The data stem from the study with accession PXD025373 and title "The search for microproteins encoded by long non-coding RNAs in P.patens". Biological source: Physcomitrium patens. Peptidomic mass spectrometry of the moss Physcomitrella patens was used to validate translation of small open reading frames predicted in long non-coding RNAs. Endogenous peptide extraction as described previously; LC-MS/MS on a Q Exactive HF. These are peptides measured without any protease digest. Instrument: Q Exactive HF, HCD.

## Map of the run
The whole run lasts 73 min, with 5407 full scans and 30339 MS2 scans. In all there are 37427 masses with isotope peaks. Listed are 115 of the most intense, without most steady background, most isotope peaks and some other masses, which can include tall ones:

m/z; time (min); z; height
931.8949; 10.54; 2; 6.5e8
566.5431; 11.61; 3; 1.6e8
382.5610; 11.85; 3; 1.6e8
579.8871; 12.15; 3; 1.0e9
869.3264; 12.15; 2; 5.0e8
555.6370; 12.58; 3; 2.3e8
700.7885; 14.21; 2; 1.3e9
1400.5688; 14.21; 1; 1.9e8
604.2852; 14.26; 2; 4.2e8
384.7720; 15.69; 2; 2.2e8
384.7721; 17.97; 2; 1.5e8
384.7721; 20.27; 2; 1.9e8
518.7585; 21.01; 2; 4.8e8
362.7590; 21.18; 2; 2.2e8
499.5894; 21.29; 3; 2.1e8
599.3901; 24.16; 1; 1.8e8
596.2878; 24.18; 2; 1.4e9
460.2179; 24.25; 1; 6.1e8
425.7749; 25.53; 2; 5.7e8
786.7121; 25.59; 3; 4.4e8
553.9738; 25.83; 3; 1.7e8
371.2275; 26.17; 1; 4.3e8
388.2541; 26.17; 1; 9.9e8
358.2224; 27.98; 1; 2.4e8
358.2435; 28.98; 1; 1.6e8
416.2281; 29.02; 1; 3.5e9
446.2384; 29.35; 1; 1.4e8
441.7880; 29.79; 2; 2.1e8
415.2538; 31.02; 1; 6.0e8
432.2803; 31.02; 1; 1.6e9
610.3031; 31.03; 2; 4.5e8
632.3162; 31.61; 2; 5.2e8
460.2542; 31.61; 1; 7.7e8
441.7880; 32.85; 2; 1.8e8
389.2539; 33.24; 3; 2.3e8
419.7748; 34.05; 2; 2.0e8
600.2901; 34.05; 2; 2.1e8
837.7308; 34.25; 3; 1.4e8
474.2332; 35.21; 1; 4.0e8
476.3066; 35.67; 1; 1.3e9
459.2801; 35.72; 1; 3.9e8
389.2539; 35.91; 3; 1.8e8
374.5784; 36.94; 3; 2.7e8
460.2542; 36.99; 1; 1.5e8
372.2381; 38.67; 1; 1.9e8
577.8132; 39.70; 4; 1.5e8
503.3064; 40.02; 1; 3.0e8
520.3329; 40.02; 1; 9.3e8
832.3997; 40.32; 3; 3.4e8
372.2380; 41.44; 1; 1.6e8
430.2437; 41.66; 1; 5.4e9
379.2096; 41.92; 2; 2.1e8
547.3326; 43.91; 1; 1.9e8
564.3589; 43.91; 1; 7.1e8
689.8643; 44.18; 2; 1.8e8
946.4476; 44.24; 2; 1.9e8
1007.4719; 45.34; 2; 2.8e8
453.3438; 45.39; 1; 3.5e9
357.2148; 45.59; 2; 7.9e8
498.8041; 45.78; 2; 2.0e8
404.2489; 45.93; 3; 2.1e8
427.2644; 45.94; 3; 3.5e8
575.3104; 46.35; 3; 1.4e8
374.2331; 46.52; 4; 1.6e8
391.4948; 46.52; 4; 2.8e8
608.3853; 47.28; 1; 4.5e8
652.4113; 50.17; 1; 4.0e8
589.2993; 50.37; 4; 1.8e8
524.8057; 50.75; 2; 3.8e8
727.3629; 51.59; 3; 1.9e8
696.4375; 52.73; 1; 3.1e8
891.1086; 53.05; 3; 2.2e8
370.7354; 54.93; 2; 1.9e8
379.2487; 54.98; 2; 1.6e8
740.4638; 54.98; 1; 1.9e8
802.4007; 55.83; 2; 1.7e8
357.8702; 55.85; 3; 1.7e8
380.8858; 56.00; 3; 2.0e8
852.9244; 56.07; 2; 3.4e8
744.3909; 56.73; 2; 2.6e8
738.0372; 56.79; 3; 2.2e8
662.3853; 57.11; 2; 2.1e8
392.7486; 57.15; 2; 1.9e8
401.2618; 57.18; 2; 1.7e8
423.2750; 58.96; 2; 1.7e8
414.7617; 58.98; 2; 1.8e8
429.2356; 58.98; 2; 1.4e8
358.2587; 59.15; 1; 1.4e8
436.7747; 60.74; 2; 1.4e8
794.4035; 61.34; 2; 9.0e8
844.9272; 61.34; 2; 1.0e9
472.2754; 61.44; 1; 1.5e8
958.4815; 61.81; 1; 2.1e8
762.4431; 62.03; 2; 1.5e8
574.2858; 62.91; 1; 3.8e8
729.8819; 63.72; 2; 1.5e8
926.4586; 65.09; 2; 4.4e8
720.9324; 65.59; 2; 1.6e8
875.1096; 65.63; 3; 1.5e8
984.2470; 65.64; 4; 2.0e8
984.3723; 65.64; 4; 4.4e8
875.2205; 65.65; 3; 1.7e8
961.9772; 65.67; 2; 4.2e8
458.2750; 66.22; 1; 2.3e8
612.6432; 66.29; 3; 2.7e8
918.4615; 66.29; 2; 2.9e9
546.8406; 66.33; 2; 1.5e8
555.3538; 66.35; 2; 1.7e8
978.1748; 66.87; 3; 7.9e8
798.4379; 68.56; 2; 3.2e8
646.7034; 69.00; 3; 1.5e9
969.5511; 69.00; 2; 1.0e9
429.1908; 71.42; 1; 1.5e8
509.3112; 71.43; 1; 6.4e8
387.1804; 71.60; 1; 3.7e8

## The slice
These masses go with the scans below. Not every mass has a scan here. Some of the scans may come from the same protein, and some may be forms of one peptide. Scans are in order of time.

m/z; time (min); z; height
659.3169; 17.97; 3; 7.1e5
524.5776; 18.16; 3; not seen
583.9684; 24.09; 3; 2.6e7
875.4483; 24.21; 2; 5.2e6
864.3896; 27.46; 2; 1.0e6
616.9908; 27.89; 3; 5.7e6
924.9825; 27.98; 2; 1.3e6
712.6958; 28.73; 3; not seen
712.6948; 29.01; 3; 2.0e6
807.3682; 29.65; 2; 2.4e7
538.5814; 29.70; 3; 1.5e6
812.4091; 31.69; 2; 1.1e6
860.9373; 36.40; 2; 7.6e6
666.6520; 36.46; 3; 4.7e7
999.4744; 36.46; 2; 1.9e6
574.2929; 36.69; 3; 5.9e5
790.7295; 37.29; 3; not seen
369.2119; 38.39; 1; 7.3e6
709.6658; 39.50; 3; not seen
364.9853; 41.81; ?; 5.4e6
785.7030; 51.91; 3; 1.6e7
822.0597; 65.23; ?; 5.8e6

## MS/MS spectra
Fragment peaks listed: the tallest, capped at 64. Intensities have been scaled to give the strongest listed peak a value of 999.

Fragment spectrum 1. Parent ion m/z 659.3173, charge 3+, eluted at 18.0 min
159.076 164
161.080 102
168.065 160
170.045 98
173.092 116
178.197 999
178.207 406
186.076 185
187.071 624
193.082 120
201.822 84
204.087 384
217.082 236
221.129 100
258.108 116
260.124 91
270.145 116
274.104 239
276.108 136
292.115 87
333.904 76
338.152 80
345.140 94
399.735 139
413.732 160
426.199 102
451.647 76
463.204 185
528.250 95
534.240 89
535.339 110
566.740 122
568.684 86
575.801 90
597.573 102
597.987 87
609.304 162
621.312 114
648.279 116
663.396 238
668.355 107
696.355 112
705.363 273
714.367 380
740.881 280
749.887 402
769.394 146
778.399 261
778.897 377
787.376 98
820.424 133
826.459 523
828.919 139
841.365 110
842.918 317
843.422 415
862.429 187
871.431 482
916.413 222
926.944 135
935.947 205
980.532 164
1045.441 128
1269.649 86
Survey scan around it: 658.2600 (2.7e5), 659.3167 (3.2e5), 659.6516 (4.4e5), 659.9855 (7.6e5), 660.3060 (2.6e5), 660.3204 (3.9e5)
Peak identities:
y3	292.115
b5	535.339
b7	663.396
b8	826.459
b8²⁺	413.732
b10	980.532
b13	1269.649
b15²⁺	714.367
b16²⁺	749.887
b17²⁺	778.399
b18²⁺	842.918
b19²⁺	871.431
b20²⁺	935.947
y2-H2O	217.082
y3-H2O	274.104
b12-H2O²⁺	575.801
b15-H2O²⁺	705.363
b16-H2O²⁺	740.881
b17-H2O²⁺	769.394
b19-H2O²⁺	862.429
b20-H2O²⁺	926.944
int. AGE	258.108
int. TTG	260.124
b17²⁺ isotope	778.897
b18²⁺ isotope	843.422
Peptide matches:
1) KAVHVGAYPGSTTGTAGEGES (prob. 99%)

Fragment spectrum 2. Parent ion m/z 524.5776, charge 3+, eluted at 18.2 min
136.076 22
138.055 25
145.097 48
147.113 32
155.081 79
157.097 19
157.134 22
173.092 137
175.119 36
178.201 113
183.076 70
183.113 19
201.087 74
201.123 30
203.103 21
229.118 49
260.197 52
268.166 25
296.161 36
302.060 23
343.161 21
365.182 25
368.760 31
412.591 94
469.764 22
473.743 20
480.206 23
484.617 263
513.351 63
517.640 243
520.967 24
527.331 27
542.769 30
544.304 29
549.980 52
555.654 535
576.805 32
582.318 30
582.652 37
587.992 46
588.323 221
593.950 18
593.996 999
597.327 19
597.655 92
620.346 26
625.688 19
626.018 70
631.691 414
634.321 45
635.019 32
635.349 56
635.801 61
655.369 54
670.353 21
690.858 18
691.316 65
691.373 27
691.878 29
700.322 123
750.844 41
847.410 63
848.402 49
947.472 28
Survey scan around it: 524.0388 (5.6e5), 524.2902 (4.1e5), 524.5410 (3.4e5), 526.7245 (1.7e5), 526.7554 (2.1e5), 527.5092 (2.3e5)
Peak identities:
y1	147.113
y2	260.197
y8	848.402
y9	947.472
y10²⁺	542.769
y12²⁺	635.801
y13²⁺	700.322
y14²⁺	750.844
b2	173.092
y13-H2O²⁺	691.316
b2-H2O	155.081
a2	145.097
Peptide matches:
1) ATEGEHVDSAAEDLK (prob. 90%)

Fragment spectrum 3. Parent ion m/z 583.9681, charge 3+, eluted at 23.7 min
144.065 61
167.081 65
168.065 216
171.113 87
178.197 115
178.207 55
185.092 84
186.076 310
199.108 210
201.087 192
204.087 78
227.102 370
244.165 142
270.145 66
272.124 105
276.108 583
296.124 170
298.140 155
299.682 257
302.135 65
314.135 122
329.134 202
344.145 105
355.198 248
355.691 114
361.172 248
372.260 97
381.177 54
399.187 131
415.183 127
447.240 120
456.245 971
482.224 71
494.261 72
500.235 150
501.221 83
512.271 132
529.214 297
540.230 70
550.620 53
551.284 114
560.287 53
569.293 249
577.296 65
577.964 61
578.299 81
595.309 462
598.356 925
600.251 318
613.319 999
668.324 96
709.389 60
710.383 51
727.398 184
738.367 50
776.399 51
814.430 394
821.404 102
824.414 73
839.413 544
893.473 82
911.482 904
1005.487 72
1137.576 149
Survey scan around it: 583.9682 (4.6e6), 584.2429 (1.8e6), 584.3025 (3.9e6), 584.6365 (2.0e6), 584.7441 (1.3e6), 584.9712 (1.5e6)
Peak identities:
y2	244.165
y3	372.260
y5	598.356
y5²⁺	299.682
y6	727.398
y7	814.430
y8	911.482
y8²⁺	456.245
y10	1137.576
y10²⁺	569.293
y14²⁺	776.399
b2	199.108
b3	270.145
b4	399.187
b5	500.235
b6	613.319
b8	839.413
y6-H2O	709.389
y6-H2O²⁺	355.198
y6-NH3²⁺	355.691
y8-H2O	893.473
y8-H2O²⁺	447.240
y10-H2O²⁺	560.287
b4-H2O	381.177
b5-H2O	482.224
b6-H2O	595.309
b8-H2O	821.404
b10-H2O	1005.487
a2	171.113
prec-H2O³⁺	577.964
int. PS-H2O	167.081
int. PS	185.092
int. AE	201.087
int. PE	227.102
int. EPS-H2O	296.124
int. PAE	298.140
int. AET	302.135
int. EPS	314.135
int. PAETL	512.271
int. PEPSE	540.230
int. PSEPEK	668.324
prec-H2O³⁺ isotope	578.299
Peptide matches:
1) TPAETLPEPSEPEKPK (prob. 99%)

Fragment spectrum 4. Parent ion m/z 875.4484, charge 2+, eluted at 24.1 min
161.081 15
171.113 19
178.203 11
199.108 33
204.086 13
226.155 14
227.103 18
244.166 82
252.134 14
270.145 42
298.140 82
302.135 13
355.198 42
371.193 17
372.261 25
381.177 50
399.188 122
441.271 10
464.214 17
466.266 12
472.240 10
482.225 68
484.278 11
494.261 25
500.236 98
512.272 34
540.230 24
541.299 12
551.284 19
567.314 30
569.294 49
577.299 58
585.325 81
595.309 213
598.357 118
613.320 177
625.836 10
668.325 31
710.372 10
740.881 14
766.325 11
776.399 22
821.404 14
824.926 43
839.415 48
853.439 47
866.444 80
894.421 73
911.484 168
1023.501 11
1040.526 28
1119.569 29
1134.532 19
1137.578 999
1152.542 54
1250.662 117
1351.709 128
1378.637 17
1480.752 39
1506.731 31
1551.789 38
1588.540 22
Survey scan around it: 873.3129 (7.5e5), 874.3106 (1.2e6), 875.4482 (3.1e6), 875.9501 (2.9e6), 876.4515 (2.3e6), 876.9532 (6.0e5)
The same neutral mass as scan 3, at another charge and at about the same time. Recurring here: that scan's b8, y2, y3, y5, y8, y10, y10²⁺ and y14²⁺.
Peak identities:
y2	244.166
y3	372.261
y5	598.357
y8	911.484
y9	1040.526
y10	1137.578
y10²⁺	569.294
y11	1250.662
y11²⁺	625.836
y12	1351.709
y13	1480.752
y13²⁺	740.881
y14	1551.789
y14²⁺	776.399
y15²⁺	824.926
b2	199.108
b3	270.145
b4	399.188
b5	500.236
b6	613.320
b7	710.372
b8	839.415
b10	1023.501
b11	1152.542
b13	1378.637
b14	1506.731
y2-H2O	226.155
y4-NH3	484.278
y10-H2O	1119.569
b3-H2O	252.134
b4-H2O	381.177
b5-H2O	482.225
b6-H2O	595.309
b8-H2O	821.404
b11-H2O	1134.532
a2	171.113
a4	371.193
a5	472.240
a6	585.325
prec-H2O²⁺	866.444
int. PE	227.103
int. PAE	298.140
int. AET	302.135
int. PEK	355.198
int. PAETL	512.272
int. PEPSE	540.230
int. PSEPEK	668.325
Peptide matches:
1) TPAETLPEPSEPEKPK (prob. 99%)

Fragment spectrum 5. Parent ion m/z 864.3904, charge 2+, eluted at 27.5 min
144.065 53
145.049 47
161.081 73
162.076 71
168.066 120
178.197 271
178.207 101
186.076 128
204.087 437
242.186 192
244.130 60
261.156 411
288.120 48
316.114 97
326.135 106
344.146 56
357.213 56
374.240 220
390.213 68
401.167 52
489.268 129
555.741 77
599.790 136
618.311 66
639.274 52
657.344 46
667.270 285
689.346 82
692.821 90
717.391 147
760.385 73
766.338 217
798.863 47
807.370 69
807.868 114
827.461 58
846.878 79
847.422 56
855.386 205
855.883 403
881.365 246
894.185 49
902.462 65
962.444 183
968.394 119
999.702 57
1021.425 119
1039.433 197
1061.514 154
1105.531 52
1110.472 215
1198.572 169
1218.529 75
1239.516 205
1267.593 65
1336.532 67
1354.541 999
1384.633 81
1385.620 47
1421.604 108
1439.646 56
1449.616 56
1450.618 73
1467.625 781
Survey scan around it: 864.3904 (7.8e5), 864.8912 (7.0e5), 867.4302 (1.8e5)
Peak identities:
y2	261.156
y3	374.240
y4	489.268
y5	618.311
y6	689.346
y7	760.385
y8	847.422
y9	962.444
y10	1061.514
y11	1198.572
y11²⁺	599.790
y13	1384.633
y13²⁺	692.821
y15²⁺	807.868
b3	344.146
b4	401.167
b6	667.270
b7	766.338
b8	881.365
b9	968.394
b10	1039.433
b11	1110.472
b11²⁺	555.741
b12	1239.516
b13	1354.541
b14	1467.625
y2-NH3	244.130
y3-NH3	357.213
y15-H2O²⁺	798.863
b3-H2O	326.135
b10-H2O	1021.425
b13-H2O	1336.532
b14-H2O	1449.616
a6	639.274
prec-H2O²⁺	855.386
prec-NH3²⁺	855.883
int. LK	242.186
int. TEG	288.120
int. EGE	316.114
b14-H2O isotope	1450.618
Peptide matches:
1) [Acetyl]-ATEGEHVDSAAEDLKN (prob. 99%)

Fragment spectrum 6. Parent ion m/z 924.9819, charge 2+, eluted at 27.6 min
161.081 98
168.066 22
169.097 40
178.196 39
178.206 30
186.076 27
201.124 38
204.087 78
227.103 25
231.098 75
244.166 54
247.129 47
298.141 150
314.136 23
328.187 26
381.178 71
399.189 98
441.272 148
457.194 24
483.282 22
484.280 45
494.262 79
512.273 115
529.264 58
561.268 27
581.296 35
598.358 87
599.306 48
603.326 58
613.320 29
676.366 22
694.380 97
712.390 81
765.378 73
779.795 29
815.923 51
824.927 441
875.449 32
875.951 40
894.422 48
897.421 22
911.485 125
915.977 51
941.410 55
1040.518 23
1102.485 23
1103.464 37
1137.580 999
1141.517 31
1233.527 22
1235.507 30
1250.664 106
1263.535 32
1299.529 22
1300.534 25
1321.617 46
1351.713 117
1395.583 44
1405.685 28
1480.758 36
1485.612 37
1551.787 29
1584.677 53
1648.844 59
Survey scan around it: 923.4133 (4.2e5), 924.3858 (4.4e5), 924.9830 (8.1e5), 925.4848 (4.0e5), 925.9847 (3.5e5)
Compared with scan 3, this peptide measures about 99.07 Da heavier. Shared peaks include that scan's y2, y5, y8 and y10. Moved by the same mass: scan 3's b5 to 599.306 (b6 here), b6 to 712.390 (b7 here).
Peak identities:
y2	244.166
y5	598.358
y8	911.485
y9	1040.518
y10	1137.580
y11	1250.664
y12	1351.713
y12²⁺	676.366
y13	1480.758
y14	1551.787
y15	1648.844
y15²⁺	824.927
y16²⁺	875.449
b2	201.124
b6	599.306
b7	712.390
y4-NH3	484.280
y15-H2O²⁺	815.923
b6-H2O	581.296
b7-H2O	694.380
prec-H2O²⁺	915.977
int. PA	169.097
int. PE	227.103
int. ET	231.098
int. PAE	298.141
int. EPS	314.136
int. TPAE	399.189
int. PAETL	512.273
y16²⁺ isotope	875.951
Peptide matches:
1) VTPAETLPEPSEPEKPK (prob. 99%)

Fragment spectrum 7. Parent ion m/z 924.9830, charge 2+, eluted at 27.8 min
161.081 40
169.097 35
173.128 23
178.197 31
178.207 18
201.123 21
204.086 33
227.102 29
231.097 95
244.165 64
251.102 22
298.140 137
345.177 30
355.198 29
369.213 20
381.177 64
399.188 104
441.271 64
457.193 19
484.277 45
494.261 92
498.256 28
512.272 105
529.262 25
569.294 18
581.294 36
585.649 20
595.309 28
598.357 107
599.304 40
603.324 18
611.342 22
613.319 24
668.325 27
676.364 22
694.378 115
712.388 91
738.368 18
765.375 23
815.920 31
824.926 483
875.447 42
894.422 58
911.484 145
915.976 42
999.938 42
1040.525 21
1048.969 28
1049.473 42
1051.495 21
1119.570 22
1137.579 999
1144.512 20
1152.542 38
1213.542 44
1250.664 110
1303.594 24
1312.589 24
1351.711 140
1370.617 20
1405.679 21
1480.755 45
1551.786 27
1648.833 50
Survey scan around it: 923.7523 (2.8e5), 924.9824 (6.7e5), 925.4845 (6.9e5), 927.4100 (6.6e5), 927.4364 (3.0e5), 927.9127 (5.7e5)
Same precursor as scan 6 and at about the same time. Recurring here: scan 6's y11, y12, y12²⁺, y13, y14, y15, y15²⁺ and y16²⁺.
Peak identities:
y2	244.165
y5	598.357
y8	911.484
y9	1040.525
y10	1137.579
y10²⁺	569.294
y11	1250.664
y12	1351.711
y12²⁺	676.364
y13	1480.755
y14	1551.786
y15	1648.833
y15²⁺	824.926
y16²⁺	875.447
b2	201.123
b4	369.213
b5	498.256
b6	599.304
b7	712.388
y4-NH3	484.277
y10-H2O	1119.570
y15-H2O²⁺	815.920
b6-H2O	581.294
b7-H2O	694.378
a2	173.128
prec-H2O²⁺	915.976
int. PA	169.097
int. PE	227.102
int. ET	231.097
int. PAE	298.140
int. PEK	355.198
int. TPAE	399.188
int. PAETL	512.272
int. PSEPEK	668.325
Peptide matches:
1) VTPAETLPEPSEPEKPK (prob. 99%)

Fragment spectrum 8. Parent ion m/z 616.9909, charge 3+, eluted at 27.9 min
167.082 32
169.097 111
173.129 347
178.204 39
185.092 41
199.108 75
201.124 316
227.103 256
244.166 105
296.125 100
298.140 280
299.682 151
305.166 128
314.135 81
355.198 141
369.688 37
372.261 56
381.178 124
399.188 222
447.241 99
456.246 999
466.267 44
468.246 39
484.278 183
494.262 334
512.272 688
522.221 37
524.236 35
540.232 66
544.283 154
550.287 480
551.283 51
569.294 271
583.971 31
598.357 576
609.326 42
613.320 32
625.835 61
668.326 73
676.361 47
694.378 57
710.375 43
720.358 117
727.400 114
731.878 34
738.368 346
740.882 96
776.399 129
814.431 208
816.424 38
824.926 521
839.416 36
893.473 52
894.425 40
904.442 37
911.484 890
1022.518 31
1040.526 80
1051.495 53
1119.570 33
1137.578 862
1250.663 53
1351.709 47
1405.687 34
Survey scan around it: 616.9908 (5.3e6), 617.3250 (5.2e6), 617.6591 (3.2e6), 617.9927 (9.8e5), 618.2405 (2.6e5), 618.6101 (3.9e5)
The same neutral mass as scan 7, at another charge and at about the same time. Recurring here: that scan's y8, y9, y10, y10²⁺, y11, y12, y12²⁺ and y15²⁺.
Peak identities:
y2	244.166
y3	372.261
y5	598.357
y5²⁺	299.682
y6	727.400
y7	814.431
y8	911.484
y8²⁺	456.246
y9	1040.526
y10	1137.578
y10²⁺	569.294
y11	1250.663
y11²⁺	625.835
y12	1351.709
y12²⁺	676.361
y13²⁺	740.882
y14²⁺	776.399
y15²⁺	824.926
y15³⁺	550.287
y16³⁺	583.971
b2	201.124
y4-NH3	484.278
y6-NH3	710.375
y6-H2O²⁺	355.198
y8-H2O	893.473
y8-H2O²⁺	447.241
y9-H2O	1022.518
y10-H2O	1119.570
y13-H2O²⁺	731.878
b7-H2O	694.378
a2	173.129
int. PS-H2O	167.082
int. PA	169.097
int. PS	185.092
int. TP	199.108
int. PE	227.103
int. EPS-H2O	296.125
int. PAE	298.140
int. EPS	314.135
int. TPAE	399.188
int. PAETL	512.272
int. PEPSE	540.232
int. PAETLP	609.326
int. PSEPEK	668.326
Peptide matches:
1) VTPAETLPEPSEPEKPK (prob. 99%)

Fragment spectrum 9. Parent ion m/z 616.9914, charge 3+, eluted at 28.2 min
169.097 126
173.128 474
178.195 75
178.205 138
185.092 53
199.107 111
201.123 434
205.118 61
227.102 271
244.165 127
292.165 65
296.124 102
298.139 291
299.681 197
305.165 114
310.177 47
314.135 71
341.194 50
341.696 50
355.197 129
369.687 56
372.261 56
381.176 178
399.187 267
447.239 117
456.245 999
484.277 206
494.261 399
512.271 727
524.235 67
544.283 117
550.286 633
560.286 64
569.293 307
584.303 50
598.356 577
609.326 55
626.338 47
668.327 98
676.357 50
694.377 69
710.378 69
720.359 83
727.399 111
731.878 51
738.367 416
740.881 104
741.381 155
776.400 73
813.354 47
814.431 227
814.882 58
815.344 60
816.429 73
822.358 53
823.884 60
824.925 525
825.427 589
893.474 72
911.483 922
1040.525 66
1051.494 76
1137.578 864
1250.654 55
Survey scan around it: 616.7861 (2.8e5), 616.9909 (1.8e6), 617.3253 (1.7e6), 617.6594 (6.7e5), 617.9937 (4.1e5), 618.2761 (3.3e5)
Same neutral mass as scan 7, at another charge and at about the same time. The peaks in common include that scan's y5, y8, y9, y10, y10²⁺, y11, y12²⁺ and y15²⁺.
Peak identities:
y2	244.165
y3	372.261
y5	598.356
y5²⁺	299.681
y6	727.399
y7	814.431
y8	911.483
y8²⁺	456.245
y9	1040.525
y10	1137.578
y10²⁺	569.293
y11	1250.654
y12²⁺	676.357
y13²⁺	740.881
y14²⁺	776.400
y15²⁺	824.925
y15³⁺	550.286
b2	201.123
y4-NH3	484.277
y6-NH3	710.378
y6-H2O²⁺	355.197
y8-H2O	893.474
y8-H2O²⁺	447.239
y10-H2O²⁺	560.286
y13-H2O²⁺	731.878
b7-H2O	694.377
a2	173.128
int. PA	169.097
int. PS	185.092
int. TP	199.107
int. PE	227.102
int. EPS-H2O	296.124
int. PAE	298.139
int. EPS	314.135
int. TPAE	399.187
int. PAETL	512.271
int. PAETLP	609.326
int. PSEPEK	668.327
y13²⁺ isotope	741.381
y15²⁺ isotope	825.427
Peptide matches:
1) VTPAETLPEPSEPEKPK (prob. 99%)

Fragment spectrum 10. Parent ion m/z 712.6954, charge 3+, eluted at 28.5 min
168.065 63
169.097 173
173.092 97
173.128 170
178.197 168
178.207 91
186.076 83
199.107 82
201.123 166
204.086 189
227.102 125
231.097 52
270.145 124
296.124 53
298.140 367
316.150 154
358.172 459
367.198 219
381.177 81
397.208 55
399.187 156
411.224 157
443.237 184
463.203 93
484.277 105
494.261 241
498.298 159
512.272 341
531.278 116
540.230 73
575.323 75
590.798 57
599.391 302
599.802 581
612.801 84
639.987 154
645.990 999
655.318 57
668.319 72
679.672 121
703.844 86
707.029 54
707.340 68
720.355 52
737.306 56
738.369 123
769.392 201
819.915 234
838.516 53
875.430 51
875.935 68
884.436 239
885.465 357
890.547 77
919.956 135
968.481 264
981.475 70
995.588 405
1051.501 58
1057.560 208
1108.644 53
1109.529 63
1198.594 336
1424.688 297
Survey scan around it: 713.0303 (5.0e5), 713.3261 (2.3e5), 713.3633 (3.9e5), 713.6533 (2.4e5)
Relative to scan 9, the neutral mass is about 287.11 Da heavier. The peaks in common include scan 9's b2. Shifted by that mass, divided by the ion's charge: scan 9's y2 to 531.278 (y5 here), y5 to 885.465 (y8 here), y5²⁺ to 443.237 (y8²⁺ here), y8 to 1198.594 (y11 here), y8²⁺ to 599.802 (y11²⁺ here).
Peak identities:
y5	531.278
y8	885.465
y8²⁺	443.237
y11	1198.594
y11²⁺	599.802
y13	1424.688
y14²⁺	769.392
y15²⁺	819.915
y16²⁺	884.436
y17²⁺	919.956
y18²⁺	968.481
y18³⁺	645.990
y19³⁺	679.672
b2	201.123
y11-H2O²⁺	590.798
y12-H2O²⁺	655.318
y13-H2O²⁺	703.844
y16-H2O²⁺	875.430
a2	173.128
int. TPA	270.145
int. PAE	298.140
int. TPAE	399.187
int. PAETL	512.272
int. PEPSE	540.230
y16-H2O²⁺ isotope	875.935
Peptide matches:
1) VTPAETLPEPSEPEKPKASE (prob. 90%)

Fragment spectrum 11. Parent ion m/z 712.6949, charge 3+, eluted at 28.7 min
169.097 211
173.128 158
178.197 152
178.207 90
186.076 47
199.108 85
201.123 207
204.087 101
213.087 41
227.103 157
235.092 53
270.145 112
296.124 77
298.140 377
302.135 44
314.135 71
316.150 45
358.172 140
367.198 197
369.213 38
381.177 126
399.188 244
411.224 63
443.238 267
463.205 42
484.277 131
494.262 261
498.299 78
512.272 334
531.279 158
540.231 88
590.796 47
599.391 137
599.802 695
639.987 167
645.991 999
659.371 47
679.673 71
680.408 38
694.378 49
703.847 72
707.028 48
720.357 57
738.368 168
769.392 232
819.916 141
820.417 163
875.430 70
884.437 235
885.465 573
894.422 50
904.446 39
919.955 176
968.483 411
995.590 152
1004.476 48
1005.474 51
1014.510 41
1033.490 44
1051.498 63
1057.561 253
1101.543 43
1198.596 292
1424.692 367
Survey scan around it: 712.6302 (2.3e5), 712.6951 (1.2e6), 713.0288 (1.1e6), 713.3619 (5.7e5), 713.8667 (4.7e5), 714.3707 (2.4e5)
The same precursor as scan 10 and at about the same time. Shared peaks include that scan's y13, y14²⁺, y15²⁺, y16²⁺, y17²⁺, y18²⁺, y18³⁺ and y19³⁺.
Peak identities:
y2	235.092
y5	531.279
y6	659.371
y8	885.465
y8²⁺	443.238
y9	1014.510
y10	1101.543
y11	1198.596
y11²⁺	599.802
y13	1424.692
y14²⁺	769.392
y15²⁺	819.916
y16²⁺	884.437
y17²⁺	919.955
y18²⁺	968.483
y18³⁺	645.991
y19³⁺	679.673
b2	201.123
b4	369.213
y11-H2O²⁺	590.796
y13-H2O²⁺	703.847
y16-H2O²⁺	875.430
b7-H2O	694.378
a2	173.128
int. PA	169.097
int. TP	199.108
int. PE	227.103
int. TPA	270.145
int. EPS-H2O	296.124
int. PAE	298.140
int. AET	302.135
int. EPS	314.135
int. TPAE	399.188
int. PAETL	512.272
int. PEPSE	540.231
y15²⁺ isotope	820.417
Peptide matches:
1) VTPAETLPEPSEPEKPKASE (prob. 99%)

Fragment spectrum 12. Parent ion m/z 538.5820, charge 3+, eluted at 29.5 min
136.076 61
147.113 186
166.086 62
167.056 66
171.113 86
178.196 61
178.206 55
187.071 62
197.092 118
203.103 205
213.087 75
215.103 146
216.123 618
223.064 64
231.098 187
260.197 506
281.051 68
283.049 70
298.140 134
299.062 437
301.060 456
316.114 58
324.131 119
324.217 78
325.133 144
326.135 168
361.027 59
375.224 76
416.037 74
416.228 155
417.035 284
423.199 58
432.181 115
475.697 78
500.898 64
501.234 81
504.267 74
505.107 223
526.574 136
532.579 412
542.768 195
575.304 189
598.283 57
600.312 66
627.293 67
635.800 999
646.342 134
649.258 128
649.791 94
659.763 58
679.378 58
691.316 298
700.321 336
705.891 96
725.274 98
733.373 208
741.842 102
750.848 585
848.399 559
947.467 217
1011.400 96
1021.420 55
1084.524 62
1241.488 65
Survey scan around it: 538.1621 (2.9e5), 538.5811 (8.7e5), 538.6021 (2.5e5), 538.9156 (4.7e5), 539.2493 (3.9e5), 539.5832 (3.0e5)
Against scan 2, this peptide measures about 42.01 Da heavier. Recurring here: scan 2's y1, y2, y8, y9, y10²⁺, y12²⁺, y13²⁺ and y14²⁺. Moved by the same mass: that scan's b2 to 215.103.
Peak identities:
y1	147.113
y2	260.197
y3	375.224
y4	504.267
y5	575.304
y6	646.342
y7	733.373
y8	848.399
y9	947.467
y10	1084.524
y10²⁺	542.768
y12²⁺	635.800
y13²⁺	700.321
y14²⁺	750.848
y14³⁺	500.898
b2	215.103
y11-H2O²⁺	598.283
y12-NH3²⁺	627.293
y13-H2O²⁺	691.316
y14-H2O²⁺	741.842
b2-H2O	197.092
b3-H2O	326.135
b6-H2O	649.258
b6-H2O²⁺	325.133
b8-H2O²⁺	432.181
b9-H2O²⁺	475.697
b10-H2O	1021.420
prec-H2O³⁺	532.579
int. EG	187.071
int. TE-CO	203.103
int. TE-H2O	213.087
int. TE	231.098
int. EGE	316.114
int. GEH	324.131
int. GEHV	423.199
y14³⁺ isotope	501.234
Peptide matches:
1) [Acetyl]-ATEGEHVDSAAEDLK (prob. 99%)

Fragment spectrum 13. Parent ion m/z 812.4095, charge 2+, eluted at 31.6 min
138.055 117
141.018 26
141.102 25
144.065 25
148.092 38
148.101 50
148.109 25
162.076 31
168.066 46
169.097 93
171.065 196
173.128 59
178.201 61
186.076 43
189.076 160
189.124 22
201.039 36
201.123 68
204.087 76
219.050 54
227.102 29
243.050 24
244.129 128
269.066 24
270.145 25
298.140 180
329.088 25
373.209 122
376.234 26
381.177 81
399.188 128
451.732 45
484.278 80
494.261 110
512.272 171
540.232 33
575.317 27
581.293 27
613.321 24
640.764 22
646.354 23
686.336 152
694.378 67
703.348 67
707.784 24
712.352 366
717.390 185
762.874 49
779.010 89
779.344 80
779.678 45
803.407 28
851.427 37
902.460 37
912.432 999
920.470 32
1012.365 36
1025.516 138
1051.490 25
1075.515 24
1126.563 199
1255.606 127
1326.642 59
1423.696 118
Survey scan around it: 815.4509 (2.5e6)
Against scan 6, the neutral mass is about 225.14 Da lighter. Recurring here: that scan's b2. Moved by the same mass: scan 6's y5 to 373.209 (y3 here), y8 to 686.336 (y6 here), y10 to 912.432 (y8 here), y11 to 1025.516 (y9 here), y12 to 1126.563 (y10 here).
Peak identities:
y3	373.209
y6	686.336
y8	912.432
y9	1025.516
y10	1126.563
y11	1255.606
y12	1326.642
y13	1423.696
y13²⁺	712.352
y14²⁺	762.874
b2	201.123
y7-H2O²⁺	399.188
y13-H2O²⁺	703.348
b6-H2O	581.293
b7-H2O	694.378
b9-H2O	920.470
a2	173.128
prec-H2O²⁺	803.407
int. PA-CO	141.102
int. PA	169.097
int. PE	227.102
int. TPA	270.145
int. PAE	298.140
int. PAETL	512.272
int. PEPSE	540.232
Peptide matches:
1) VTPAETLPEPSEPEK (prob. 99%)

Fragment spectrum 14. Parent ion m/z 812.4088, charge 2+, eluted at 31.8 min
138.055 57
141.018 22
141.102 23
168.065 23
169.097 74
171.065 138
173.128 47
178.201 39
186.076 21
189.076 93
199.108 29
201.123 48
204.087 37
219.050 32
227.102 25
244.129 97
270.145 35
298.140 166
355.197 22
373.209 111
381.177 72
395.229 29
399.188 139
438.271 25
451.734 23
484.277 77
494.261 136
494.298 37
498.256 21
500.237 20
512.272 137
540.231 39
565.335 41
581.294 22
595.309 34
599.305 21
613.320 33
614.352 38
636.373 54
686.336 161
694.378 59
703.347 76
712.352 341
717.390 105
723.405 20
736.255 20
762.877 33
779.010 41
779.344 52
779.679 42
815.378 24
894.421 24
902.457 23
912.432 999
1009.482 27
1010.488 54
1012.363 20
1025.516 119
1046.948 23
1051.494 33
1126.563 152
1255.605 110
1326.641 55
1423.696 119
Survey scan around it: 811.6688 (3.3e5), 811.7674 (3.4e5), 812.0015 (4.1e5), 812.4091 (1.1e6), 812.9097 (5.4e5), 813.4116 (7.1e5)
The same precursor as scan 13 and at about the same time. Recurring here: that scan's y8, y9, y10, y11, y12, y13, y13²⁺ and y14²⁺.
Peak identities:
y3	373.209
y6	686.336
y7	815.378
y8	912.432
y9	1025.516
y10	1126.563
y11	1255.605
y12	1326.641
y13	1423.696
y13²⁺	712.352
y14²⁺	762.877
b2	201.123
b5	498.256
b6	599.305
y3-H2O	355.197
y7-H2O²⁺	399.188
y8-H2O	894.421
y13-H2O²⁺	703.347
b6-H2O	581.294
b7-H2O	694.378
a2	173.128
int. PA-CO	141.102
int. PA	169.097
int. TP	199.108
int. PE	227.102
int. TPA	270.145
int. PAE	298.140
int. PAETL	512.272
int. PEPSE	540.231
Peptide matches:
1) VTPAETLPEPSEPEK (prob. 99%)

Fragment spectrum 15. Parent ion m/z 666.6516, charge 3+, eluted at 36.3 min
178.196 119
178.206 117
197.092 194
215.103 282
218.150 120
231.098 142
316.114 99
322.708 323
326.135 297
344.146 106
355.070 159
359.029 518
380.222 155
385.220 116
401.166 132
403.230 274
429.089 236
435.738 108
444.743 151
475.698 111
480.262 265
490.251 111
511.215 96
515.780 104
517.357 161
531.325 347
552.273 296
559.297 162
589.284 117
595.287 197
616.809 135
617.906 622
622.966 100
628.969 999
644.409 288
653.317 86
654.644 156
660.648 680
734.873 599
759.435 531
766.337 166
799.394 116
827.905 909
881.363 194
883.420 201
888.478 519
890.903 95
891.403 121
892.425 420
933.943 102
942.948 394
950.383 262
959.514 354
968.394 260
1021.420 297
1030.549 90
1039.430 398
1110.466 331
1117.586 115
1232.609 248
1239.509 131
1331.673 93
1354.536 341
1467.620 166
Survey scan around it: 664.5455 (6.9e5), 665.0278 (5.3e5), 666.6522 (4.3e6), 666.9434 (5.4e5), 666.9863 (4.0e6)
Relative to scan 5, the neutral mass is about 270.17 Da heavier. Shared peaks include scan 5's b7, b8, b9, b10, b11, b12, b13 and b14. Moved by the same mass: that scan's y2 to 531.325 (y5 here), y3 to 644.409 (y6 here), y4 to 759.435 (y7 here), y5 to 888.478 (y8 here), y6 to 959.514 (y9 here).
Peak identities:
y2	218.150
y4	403.230
y5	531.325
y6	644.409
y6²⁺	322.708
y7	759.435
y7²⁺	380.222
y8	888.478
y8²⁺	444.743
y9	959.514
y9²⁺	480.262
y10	1030.549
y10²⁺	515.780
y11	1117.586
y11²⁺	559.297
y12	1232.609
y12²⁺	616.809
y13	1331.673
y14²⁺	734.873
y15²⁺	799.394
y16²⁺	827.905
y16³⁺	552.273
y17²⁺	892.425
y17³⁺	595.287
y18²⁺	942.948
y18³⁺	628.969
b2	215.103
b3	344.146
b4	401.166
b7	766.337
b8	881.363
b9	968.394
b10	1039.430
b11	1110.466
b12	1239.509
b13	1354.536
b14	1467.620
b17²⁺	890.903
y4-H2O	385.220
y8-H2O²⁺	435.738
y17-H2O²⁺	883.420
y18-H2O²⁺	933.943
b2-H2O	197.092
b3-H2O	326.135
b9-H2O	950.383
b9-H2O²⁺	475.698
b10-H2O	1021.420
b10-H2O²⁺	511.215
prec-H2O³⁺	660.648
int. TE	231.098
int. EGE	316.114
b17²⁺ isotope	891.403
Peptide matches:
1) [Acetyl]-ATEGEHVDSAAEDLKNAAK (prob. 99%)

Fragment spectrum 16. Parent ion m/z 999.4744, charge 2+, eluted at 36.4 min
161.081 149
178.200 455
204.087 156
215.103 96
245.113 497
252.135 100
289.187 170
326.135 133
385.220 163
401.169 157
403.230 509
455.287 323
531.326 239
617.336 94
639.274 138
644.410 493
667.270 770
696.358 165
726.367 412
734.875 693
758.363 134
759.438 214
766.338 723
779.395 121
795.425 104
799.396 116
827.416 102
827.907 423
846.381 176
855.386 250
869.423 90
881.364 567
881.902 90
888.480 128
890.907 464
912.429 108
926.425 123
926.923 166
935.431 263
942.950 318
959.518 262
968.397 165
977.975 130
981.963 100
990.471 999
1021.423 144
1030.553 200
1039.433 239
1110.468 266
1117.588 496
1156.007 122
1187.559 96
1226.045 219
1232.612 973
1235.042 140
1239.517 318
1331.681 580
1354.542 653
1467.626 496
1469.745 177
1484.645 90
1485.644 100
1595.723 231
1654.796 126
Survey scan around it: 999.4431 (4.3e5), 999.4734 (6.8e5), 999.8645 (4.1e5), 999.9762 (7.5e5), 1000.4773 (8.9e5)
The same neutral mass as scan 15, at another charge and at about the same time. The peaks in common include that scan's y10, y11, y12, y13, y14²⁺, y15²⁺, y16²⁺ and y18²⁺.
Peak identities:
y3	289.187
y4	403.230
y5	531.326
y6	644.410
y7	759.438
y8	888.480
y9	959.518
y10	1030.553
y11	1117.588
y12	1232.612
y13	1331.681
y14²⁺	734.875
y15²⁺	799.396
y16	1654.796
y16²⁺	827.907
y18²⁺	942.950
b2	215.103
b4	401.169
b6	667.270
b7	766.338
b8	881.364
b9	968.397
b10	1039.433
b11	1110.468
b12	1239.517
b13	1354.542
b14	1467.626
b15	1595.723
b16²⁺	855.386
b17²⁺	890.907
b18²⁺	926.425
y4-H2O	385.220
y14-NH3²⁺	726.367
b3-H2O	326.135
b10-H2O	1021.423
b16-H2O²⁺	846.381
b17-H2O²⁺	881.902
a6	639.274
prec-H2O²⁺	990.471
b18²⁺ isotope	926.923
Peptide matches:
1) [Acetyl]-ATEGEHVDSAAEDLKNAAK (prob. 99%)

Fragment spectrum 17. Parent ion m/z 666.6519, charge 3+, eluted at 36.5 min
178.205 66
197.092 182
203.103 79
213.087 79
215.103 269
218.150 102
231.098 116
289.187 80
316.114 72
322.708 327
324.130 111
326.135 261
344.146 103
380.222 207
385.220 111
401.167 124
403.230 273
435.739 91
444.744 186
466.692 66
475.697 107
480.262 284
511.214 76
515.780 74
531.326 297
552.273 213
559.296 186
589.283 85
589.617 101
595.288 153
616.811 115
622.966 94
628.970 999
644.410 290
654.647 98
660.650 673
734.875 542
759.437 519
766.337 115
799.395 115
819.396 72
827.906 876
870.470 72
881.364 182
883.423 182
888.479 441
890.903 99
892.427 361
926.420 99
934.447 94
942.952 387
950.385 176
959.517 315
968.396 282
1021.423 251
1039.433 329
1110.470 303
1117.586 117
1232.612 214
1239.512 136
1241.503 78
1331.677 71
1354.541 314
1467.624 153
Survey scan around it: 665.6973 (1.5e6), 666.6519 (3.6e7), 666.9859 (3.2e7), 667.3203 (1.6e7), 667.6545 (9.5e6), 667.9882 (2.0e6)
The same neutral mass as scan 16, in a different charge state and at about the same time. The peaks in common include scan 16's y9, y11, y12, y13, y14²⁺, y15²⁺, y16²⁺ and y18²⁺.
Peak identities:
y2	218.150
y3	289.187
y4	403.230
y5	531.326
y6	644.410
y6²⁺	322.708
y7	759.437
y7²⁺	380.222
y8	888.479
y8²⁺	444.744
y9	959.517
y9²⁺	480.262
y10²⁺	515.780
y11	1117.586
y11²⁺	559.296
y12	1232.612
y12²⁺	616.811
y13	1331.677
y14²⁺	734.875
y15²⁺	799.395
y16²⁺	827.906
y16³⁺	552.273
y17²⁺	892.427
y17³⁺	595.288
y18²⁺	942.952
y18³⁺	628.970
b2	215.103
b3	344.146
b4	401.167
b7	766.337
b8	881.364
b9	968.396
b10	1039.433
b11	1110.470
b12	1239.512
b13	1354.541
b14	1467.624
b17²⁺	890.903
b18²⁺	926.420
y4-H2O	385.220
y8-H2O	870.470
y8-H2O²⁺	435.739
y16-NH3²⁺	819.396
y17-H2O²⁺	883.423
y18-NH3²⁺	934.447
b2-H2O	197.092
b3-H2O	326.135
b9-H2O	950.385
b9-H2O²⁺	475.697
b10-H2O	1021.423
b10-H2O²⁺	511.214
prec-H2O³⁺	660.650
int. TE-CO	203.103
int. TE-H2O	213.087
int. TE	231.098
int. EGE	316.114
int. GEH	324.130
Peptide matches:
1) [Acetyl]-ATEGEHVDSAAEDLKNAAK (prob. 99%)

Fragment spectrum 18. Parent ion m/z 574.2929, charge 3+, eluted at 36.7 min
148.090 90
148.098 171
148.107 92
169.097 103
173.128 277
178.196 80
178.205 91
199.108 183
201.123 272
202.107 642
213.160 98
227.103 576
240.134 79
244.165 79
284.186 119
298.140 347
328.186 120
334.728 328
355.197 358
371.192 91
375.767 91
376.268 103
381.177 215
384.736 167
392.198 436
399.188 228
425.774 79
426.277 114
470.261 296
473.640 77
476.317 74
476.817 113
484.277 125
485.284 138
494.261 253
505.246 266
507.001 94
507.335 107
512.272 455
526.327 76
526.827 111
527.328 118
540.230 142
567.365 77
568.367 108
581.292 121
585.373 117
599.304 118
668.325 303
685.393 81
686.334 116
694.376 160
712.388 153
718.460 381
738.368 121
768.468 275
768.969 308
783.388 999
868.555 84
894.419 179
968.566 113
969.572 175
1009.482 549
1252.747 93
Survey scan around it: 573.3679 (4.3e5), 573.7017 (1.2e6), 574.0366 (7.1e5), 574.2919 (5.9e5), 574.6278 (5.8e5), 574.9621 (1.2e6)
Compared with scan 13, this peptide measures about 97.05 Da heavier. Shared peaks include scan 13's b2. Moved by the same mass: that scan's y3 to 470.261 (y4 here), y6 to 783.388 (y7 here), y8 to 1009.482 (y9 here).
Peak identities:
y2	244.165
y4	470.261
y6	686.334
y7	783.388
y7²⁺	392.198
y9	1009.482
y9²⁺	505.246
b2	201.123
b6	599.304
b7	712.388
y3-H2O	355.197
y6-H2O	668.325
y8-H2O	894.419
b6-H2O	581.292
b7-H2O	694.376
a2	173.128
int. PAE	298.140
int. TPAE	399.188
int. PAETL	512.272
int. PEPSE	540.230
Peptide matches:
1) VTPAETLPEPSEPEKP (prob. 90%)

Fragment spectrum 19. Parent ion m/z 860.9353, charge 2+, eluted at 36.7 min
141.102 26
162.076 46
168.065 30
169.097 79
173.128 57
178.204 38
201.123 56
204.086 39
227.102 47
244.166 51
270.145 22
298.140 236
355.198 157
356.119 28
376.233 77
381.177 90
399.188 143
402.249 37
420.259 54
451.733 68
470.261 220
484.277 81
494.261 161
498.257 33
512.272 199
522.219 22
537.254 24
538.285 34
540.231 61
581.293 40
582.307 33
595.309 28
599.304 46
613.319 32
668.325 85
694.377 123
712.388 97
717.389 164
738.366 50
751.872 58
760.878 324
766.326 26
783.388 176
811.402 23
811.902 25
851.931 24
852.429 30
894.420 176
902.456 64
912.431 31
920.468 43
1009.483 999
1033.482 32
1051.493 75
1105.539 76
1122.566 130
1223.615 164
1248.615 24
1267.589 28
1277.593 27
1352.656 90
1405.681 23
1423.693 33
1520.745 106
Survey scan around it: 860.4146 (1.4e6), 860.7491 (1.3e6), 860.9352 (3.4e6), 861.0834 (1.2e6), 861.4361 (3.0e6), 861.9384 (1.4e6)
Same neutral mass as scan 18, in a different charge state and at about the same time. The peaks in common include that scan's b2, b6, b7, y2, y4, y7 and y9.
Peak identities:
y2	244.166
y4	470.261
y7	783.388
y8	912.431
y9	1009.483
y11	1223.615
y12	1352.656
y13	1423.693
y14	1520.745
y14²⁺	760.878
y15²⁺	811.402
b2	201.123
b5	498.257
b6	599.304
b7	712.388
b11	1122.566
y3-H2O	355.198
y6-H2O	668.325
y8-H2O	894.420
y10-NH3	1105.539
y13-H2O	1405.681
y14-H2O²⁺	751.872
b6-H2O	581.293
b7-H2O	694.377
b9-H2O	920.468
a2	173.128
prec-H2O²⁺	851.931
prec-NH3²⁺	852.429
int. PA-CO	141.102
int. PA	169.097
int. PE	227.102
int. TPA	270.145
int. PAE	298.140
int. TPAE	399.188
int. PAETL	512.272
int. PEPSE	540.231
y15²⁺ isotope	811.902
Peptide matches:
1) VTPAETLPEPSEPEKP (prob. 99%)

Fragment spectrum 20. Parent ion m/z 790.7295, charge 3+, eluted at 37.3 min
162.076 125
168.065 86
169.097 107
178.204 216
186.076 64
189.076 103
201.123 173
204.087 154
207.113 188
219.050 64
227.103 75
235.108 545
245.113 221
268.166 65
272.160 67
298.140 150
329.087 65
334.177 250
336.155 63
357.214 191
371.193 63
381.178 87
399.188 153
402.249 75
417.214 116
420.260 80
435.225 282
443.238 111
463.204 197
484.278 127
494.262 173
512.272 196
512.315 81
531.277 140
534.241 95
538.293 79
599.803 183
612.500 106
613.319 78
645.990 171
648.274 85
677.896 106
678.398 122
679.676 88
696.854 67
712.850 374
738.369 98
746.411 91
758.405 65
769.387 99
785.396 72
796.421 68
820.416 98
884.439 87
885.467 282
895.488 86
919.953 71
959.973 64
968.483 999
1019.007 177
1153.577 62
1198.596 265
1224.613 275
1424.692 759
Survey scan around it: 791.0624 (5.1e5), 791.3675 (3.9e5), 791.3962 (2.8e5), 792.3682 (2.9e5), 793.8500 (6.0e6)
Relative to scan 10, this peptide measures about 234.10 Da heavier. Recurring here: that scan's y11, y11²⁺, y13, y14²⁺, y16²⁺, y17²⁺, y18²⁺ and y19³⁺. Shifted by that mass: that scan's b2 to 435.225 (b4 here).
Peak identities:
y5	531.277
y8	885.467
y8²⁺	443.238
y11	1198.596
y11²⁺	599.803
y13	1424.692
y13²⁺	712.850
y14²⁺	769.387
y16²⁺	884.439
y17²⁺	919.953
y18²⁺	968.483
y19²⁺	1019.007
y19³⁺	679.676
b2	235.108
b3	334.177
b4	435.225
b4-H2O	417.214
b18-H2O²⁺	959.973
a2	207.113
int. VT	201.123
int. PE	227.103
int. AVT	272.160
int. PAE	298.140
int. TPAE	399.188
int. PAETL	512.272
Peptide matches:
1) YAVTPAETLPEPSEPEKPKASE (prob. 90%)
Probably mixed in: APKAEEAVVEEAPAVA, 2+, precursor 790.91. Ions: b2 169.097, y4 357.214, b8 796.421, b9 895.488, b11 1153.577, b12 1224.613

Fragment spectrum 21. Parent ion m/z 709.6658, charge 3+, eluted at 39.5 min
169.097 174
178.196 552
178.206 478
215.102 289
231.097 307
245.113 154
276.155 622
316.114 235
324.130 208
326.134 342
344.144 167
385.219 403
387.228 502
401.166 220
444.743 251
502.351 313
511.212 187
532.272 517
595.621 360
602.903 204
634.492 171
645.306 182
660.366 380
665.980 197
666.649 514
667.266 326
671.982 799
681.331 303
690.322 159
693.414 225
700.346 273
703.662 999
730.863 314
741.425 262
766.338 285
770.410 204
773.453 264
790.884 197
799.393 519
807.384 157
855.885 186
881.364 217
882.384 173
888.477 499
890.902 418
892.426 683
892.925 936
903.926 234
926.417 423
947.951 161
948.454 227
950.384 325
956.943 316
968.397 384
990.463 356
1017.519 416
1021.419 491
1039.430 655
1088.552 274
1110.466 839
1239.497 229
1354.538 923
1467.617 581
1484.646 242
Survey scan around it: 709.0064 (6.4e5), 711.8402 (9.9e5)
Relative to scan 16, this peptide measures about 129.04 Da heavier. Recurring here: scan 16's b8, b9, b10, b11, b13, b14, b17²⁺ and b18²⁺. Moved by the same mass: that scan's y4 to 532.272 (y5 here), y5 to 660.366 (y6 here), y6 to 773.453 (y7 here), y7 to 888.477 (y8 here), y8 to 1017.519 (y9 here).
Peak identities:
y2	276.155
y5	532.272
y6	660.366
y7	773.453
y7²⁺	387.228
y8	888.477
y8²⁺	444.743
y9	1017.519
y10	1088.552
y13²⁺	681.331
y14²⁺	730.863
y15²⁺	799.393
y17²⁺	892.426
y18²⁺	956.943
y19³⁺	671.982
b2	215.102
b3	344.144
b4	401.166
b6	667.266
b7	766.338
b8	881.364
b9	968.397
b10	1039.430
b11	1110.466
b13	1354.538
b14	1467.617
b17²⁺	890.902
b18²⁺	926.417
b19²⁺	990.463
y15-NH3²⁺	790.884
b3-H2O	326.134
b9-H2O	950.384
b10-H2O	1021.419
b10-H2O²⁺	511.212
b17-NH3²⁺	882.384
prec-H2O³⁺	703.662
int. TE	231.097
int. EGE	316.114
int. GEH	324.130
int. KNAA	385.219
y17²⁺ isotope	892.925
Peptide matches:
1) [Acetyl]-ATEGEHVDSAAEDLKNAAKE (prob. 99%)

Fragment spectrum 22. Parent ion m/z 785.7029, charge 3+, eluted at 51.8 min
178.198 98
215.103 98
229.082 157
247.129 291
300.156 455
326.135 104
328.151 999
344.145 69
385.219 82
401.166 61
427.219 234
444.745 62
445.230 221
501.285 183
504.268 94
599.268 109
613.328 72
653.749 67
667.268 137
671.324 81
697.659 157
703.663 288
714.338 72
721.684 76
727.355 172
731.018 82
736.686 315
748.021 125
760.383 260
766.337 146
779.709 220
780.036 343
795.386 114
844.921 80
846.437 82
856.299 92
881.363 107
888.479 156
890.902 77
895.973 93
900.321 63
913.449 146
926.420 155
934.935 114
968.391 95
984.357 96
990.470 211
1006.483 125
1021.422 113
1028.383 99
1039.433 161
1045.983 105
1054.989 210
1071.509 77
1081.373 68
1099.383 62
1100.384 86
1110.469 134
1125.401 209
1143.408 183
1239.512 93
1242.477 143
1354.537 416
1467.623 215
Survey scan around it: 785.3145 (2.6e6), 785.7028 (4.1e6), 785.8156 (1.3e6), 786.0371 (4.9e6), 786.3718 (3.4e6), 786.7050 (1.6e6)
Compared with scan 21, the neutral mass is about 228.11 Da heavier. The peaks in common include scan 21's b9, b10, b11, b13, b14, b17²⁺, b18²⁺ and b19²⁺. Moved by the same mass, divided by the ion's charge: that scan's y2 to 504.268 (y4 here), y5 to 760.383 (y7 here), y6 to 888.479 (y8 here), y7²⁺ to 501.285 (y9²⁺ here), y13²⁺ to 795.386 (y15²⁺ here).
Peak identities:
y2	247.129
y4	504.268
y7	760.383
y8	888.479
y8²⁺	444.745
y9²⁺	501.285
y15²⁺	795.386
y16²⁺	844.921
y17²⁺	913.449
y19²⁺	1006.483
y19³⁺	671.324
y20³⁺	714.338
y21³⁺	748.021
b2	215.103
b3	344.145
b4	401.166
b6	667.268
b7	766.337
b8	881.363
b9	968.391
b10	1039.433
b11	1110.469
b12	1239.512
b13	1354.537
b14	1467.623
b17²⁺	890.902
b18²⁺	926.420
b19²⁺	990.470
b20²⁺	1054.989
b3-H2O	326.135
b10-H2O	1021.422
b20-H2O²⁺	1045.983
int. KNAA	385.219
Peptide matches:
1) [Acetyl]-ATEGEHVDSAAEDLKNAAKEVE (prob. 99%)

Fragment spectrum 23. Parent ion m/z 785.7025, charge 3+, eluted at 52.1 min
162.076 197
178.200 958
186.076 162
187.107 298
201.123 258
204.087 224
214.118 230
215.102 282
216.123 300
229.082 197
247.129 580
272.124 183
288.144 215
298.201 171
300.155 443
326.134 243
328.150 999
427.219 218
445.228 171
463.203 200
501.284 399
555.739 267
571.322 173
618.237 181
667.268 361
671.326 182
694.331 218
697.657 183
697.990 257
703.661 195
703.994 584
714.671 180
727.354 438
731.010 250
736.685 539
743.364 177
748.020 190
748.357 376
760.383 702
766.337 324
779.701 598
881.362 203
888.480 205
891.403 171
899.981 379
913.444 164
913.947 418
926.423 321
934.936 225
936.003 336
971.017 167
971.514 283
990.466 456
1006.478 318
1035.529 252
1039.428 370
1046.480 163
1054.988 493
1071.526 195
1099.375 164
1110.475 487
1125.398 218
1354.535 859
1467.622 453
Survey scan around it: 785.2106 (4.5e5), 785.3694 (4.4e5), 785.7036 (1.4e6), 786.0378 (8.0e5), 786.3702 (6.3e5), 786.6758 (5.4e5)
The same precursor as scan 22 and at about the same time. Shared peaks include scan 22's y2, y7, y8, y9²⁺, y17²⁺, y19²⁺, y19³⁺ and y21³⁺.
Peak identities:
y2	247.129
y7	760.383
y8	888.480
y9²⁺	501.284
y17²⁺	913.444
y19²⁺	1006.478
y19³⁺	671.326
y21³⁺	748.020
b2	215.102
b6	667.268
b7	766.337
b8	881.362
b10	1039.428
b11	1110.475
b11²⁺	555.739
b13	1354.535
b14	1467.622
b18²⁺	926.423
b19²⁺	990.466
b20²⁺	1054.988
y7-NH3	743.364
b3-H2O	326.134
b20-NH3²⁺	1046.480
a2	187.107
prec-H2O³⁺	779.701
int. AAE	272.124
y21³⁺ isotope	748.357
Peptide matches:
1) [Acetyl]-ATEGEHVDSAAEDLKNAAKEVE (prob. 99%)

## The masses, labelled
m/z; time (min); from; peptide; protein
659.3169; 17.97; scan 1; KAVHVGAYPGSTTGTAGEGES; Uncharacterized protein (A9TQB2)
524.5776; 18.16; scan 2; ATEGEHVDSAAEDLK; Uncharacterized protein (A9TQB2)
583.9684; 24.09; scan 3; TPAETLPEPSEPEKPK; Uncharacterized protein (A9TQB2)
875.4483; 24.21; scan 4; TPAETLPEPSEPEKPK; Uncharacterized protein (A9TQB2)
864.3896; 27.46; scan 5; [Acetyl]-ATEGEHVDSAAEDLKN; Uncharacterized protein (A9TQB2)
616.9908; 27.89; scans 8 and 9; VTPAETLPEPSEPEKPK; Uncharacterized protein (A9TQB2)
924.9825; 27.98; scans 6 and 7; VTPAETLPEPSEPEKPK; Uncharacterized protein (A9TQB2)
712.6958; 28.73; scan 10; VTPAETLPEPSEPEKPKASE; Uncharacterized protein (A9TQB2)
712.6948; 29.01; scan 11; VTPAETLPEPSEPEKPKASE; Uncharacterized protein (A9TQB2)
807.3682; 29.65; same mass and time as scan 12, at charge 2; [Acetyl]-ATEGEHVDSAAEDLK; Uncharacterized protein (A9TQB2)
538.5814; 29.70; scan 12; [Acetyl]-ATEGEHVDSAAEDLK; Uncharacterized protein (A9TQB2)
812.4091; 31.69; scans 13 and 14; VTPAETLPEPSEPEK; Uncharacterized protein (A9TQB2)
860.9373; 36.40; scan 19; VTPAETLPEPSEPEKP; Uncharacterized protein (A9TQB2)
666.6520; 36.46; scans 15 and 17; [Acetyl]-ATEGEHVDSAAEDLKNAAK; Uncharacterized protein (A9TQB2)
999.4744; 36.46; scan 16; [Acetyl]-ATEGEHVDSAAEDLKNAAK; Uncharacterized protein (A9TQB2)
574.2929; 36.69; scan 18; VTPAETLPEPSEPEKP; Uncharacterized protein (A9TQB2)
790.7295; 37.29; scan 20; YAVTPAETLPEPSEPEKPKASE; Uncharacterized protein (A9TQB2)
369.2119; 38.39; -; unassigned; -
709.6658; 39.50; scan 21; [Acetyl]-ATEGEHVDSAAEDLKNAAKE; Uncharacterized protein (A9TQB2)
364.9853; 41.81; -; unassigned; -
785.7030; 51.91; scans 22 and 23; [Acetyl]-ATEGEHVDSAAEDLKNAAKEVE; Uncharacterized protein (A9TQB2)
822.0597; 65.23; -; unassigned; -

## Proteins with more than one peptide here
- Scans 1, 2, 3, 4, 5, 6, 7, 8, 9, 10, 11, 12, 13, 14, 15, 16, 17, 18, 19, 20, 21, 22 and 23: 12 peptides of Uncharacterized protein (LOC112281545, A9TQB2). These scans cover residues 2-23, 98-118 and 175-196 of its 196 residues.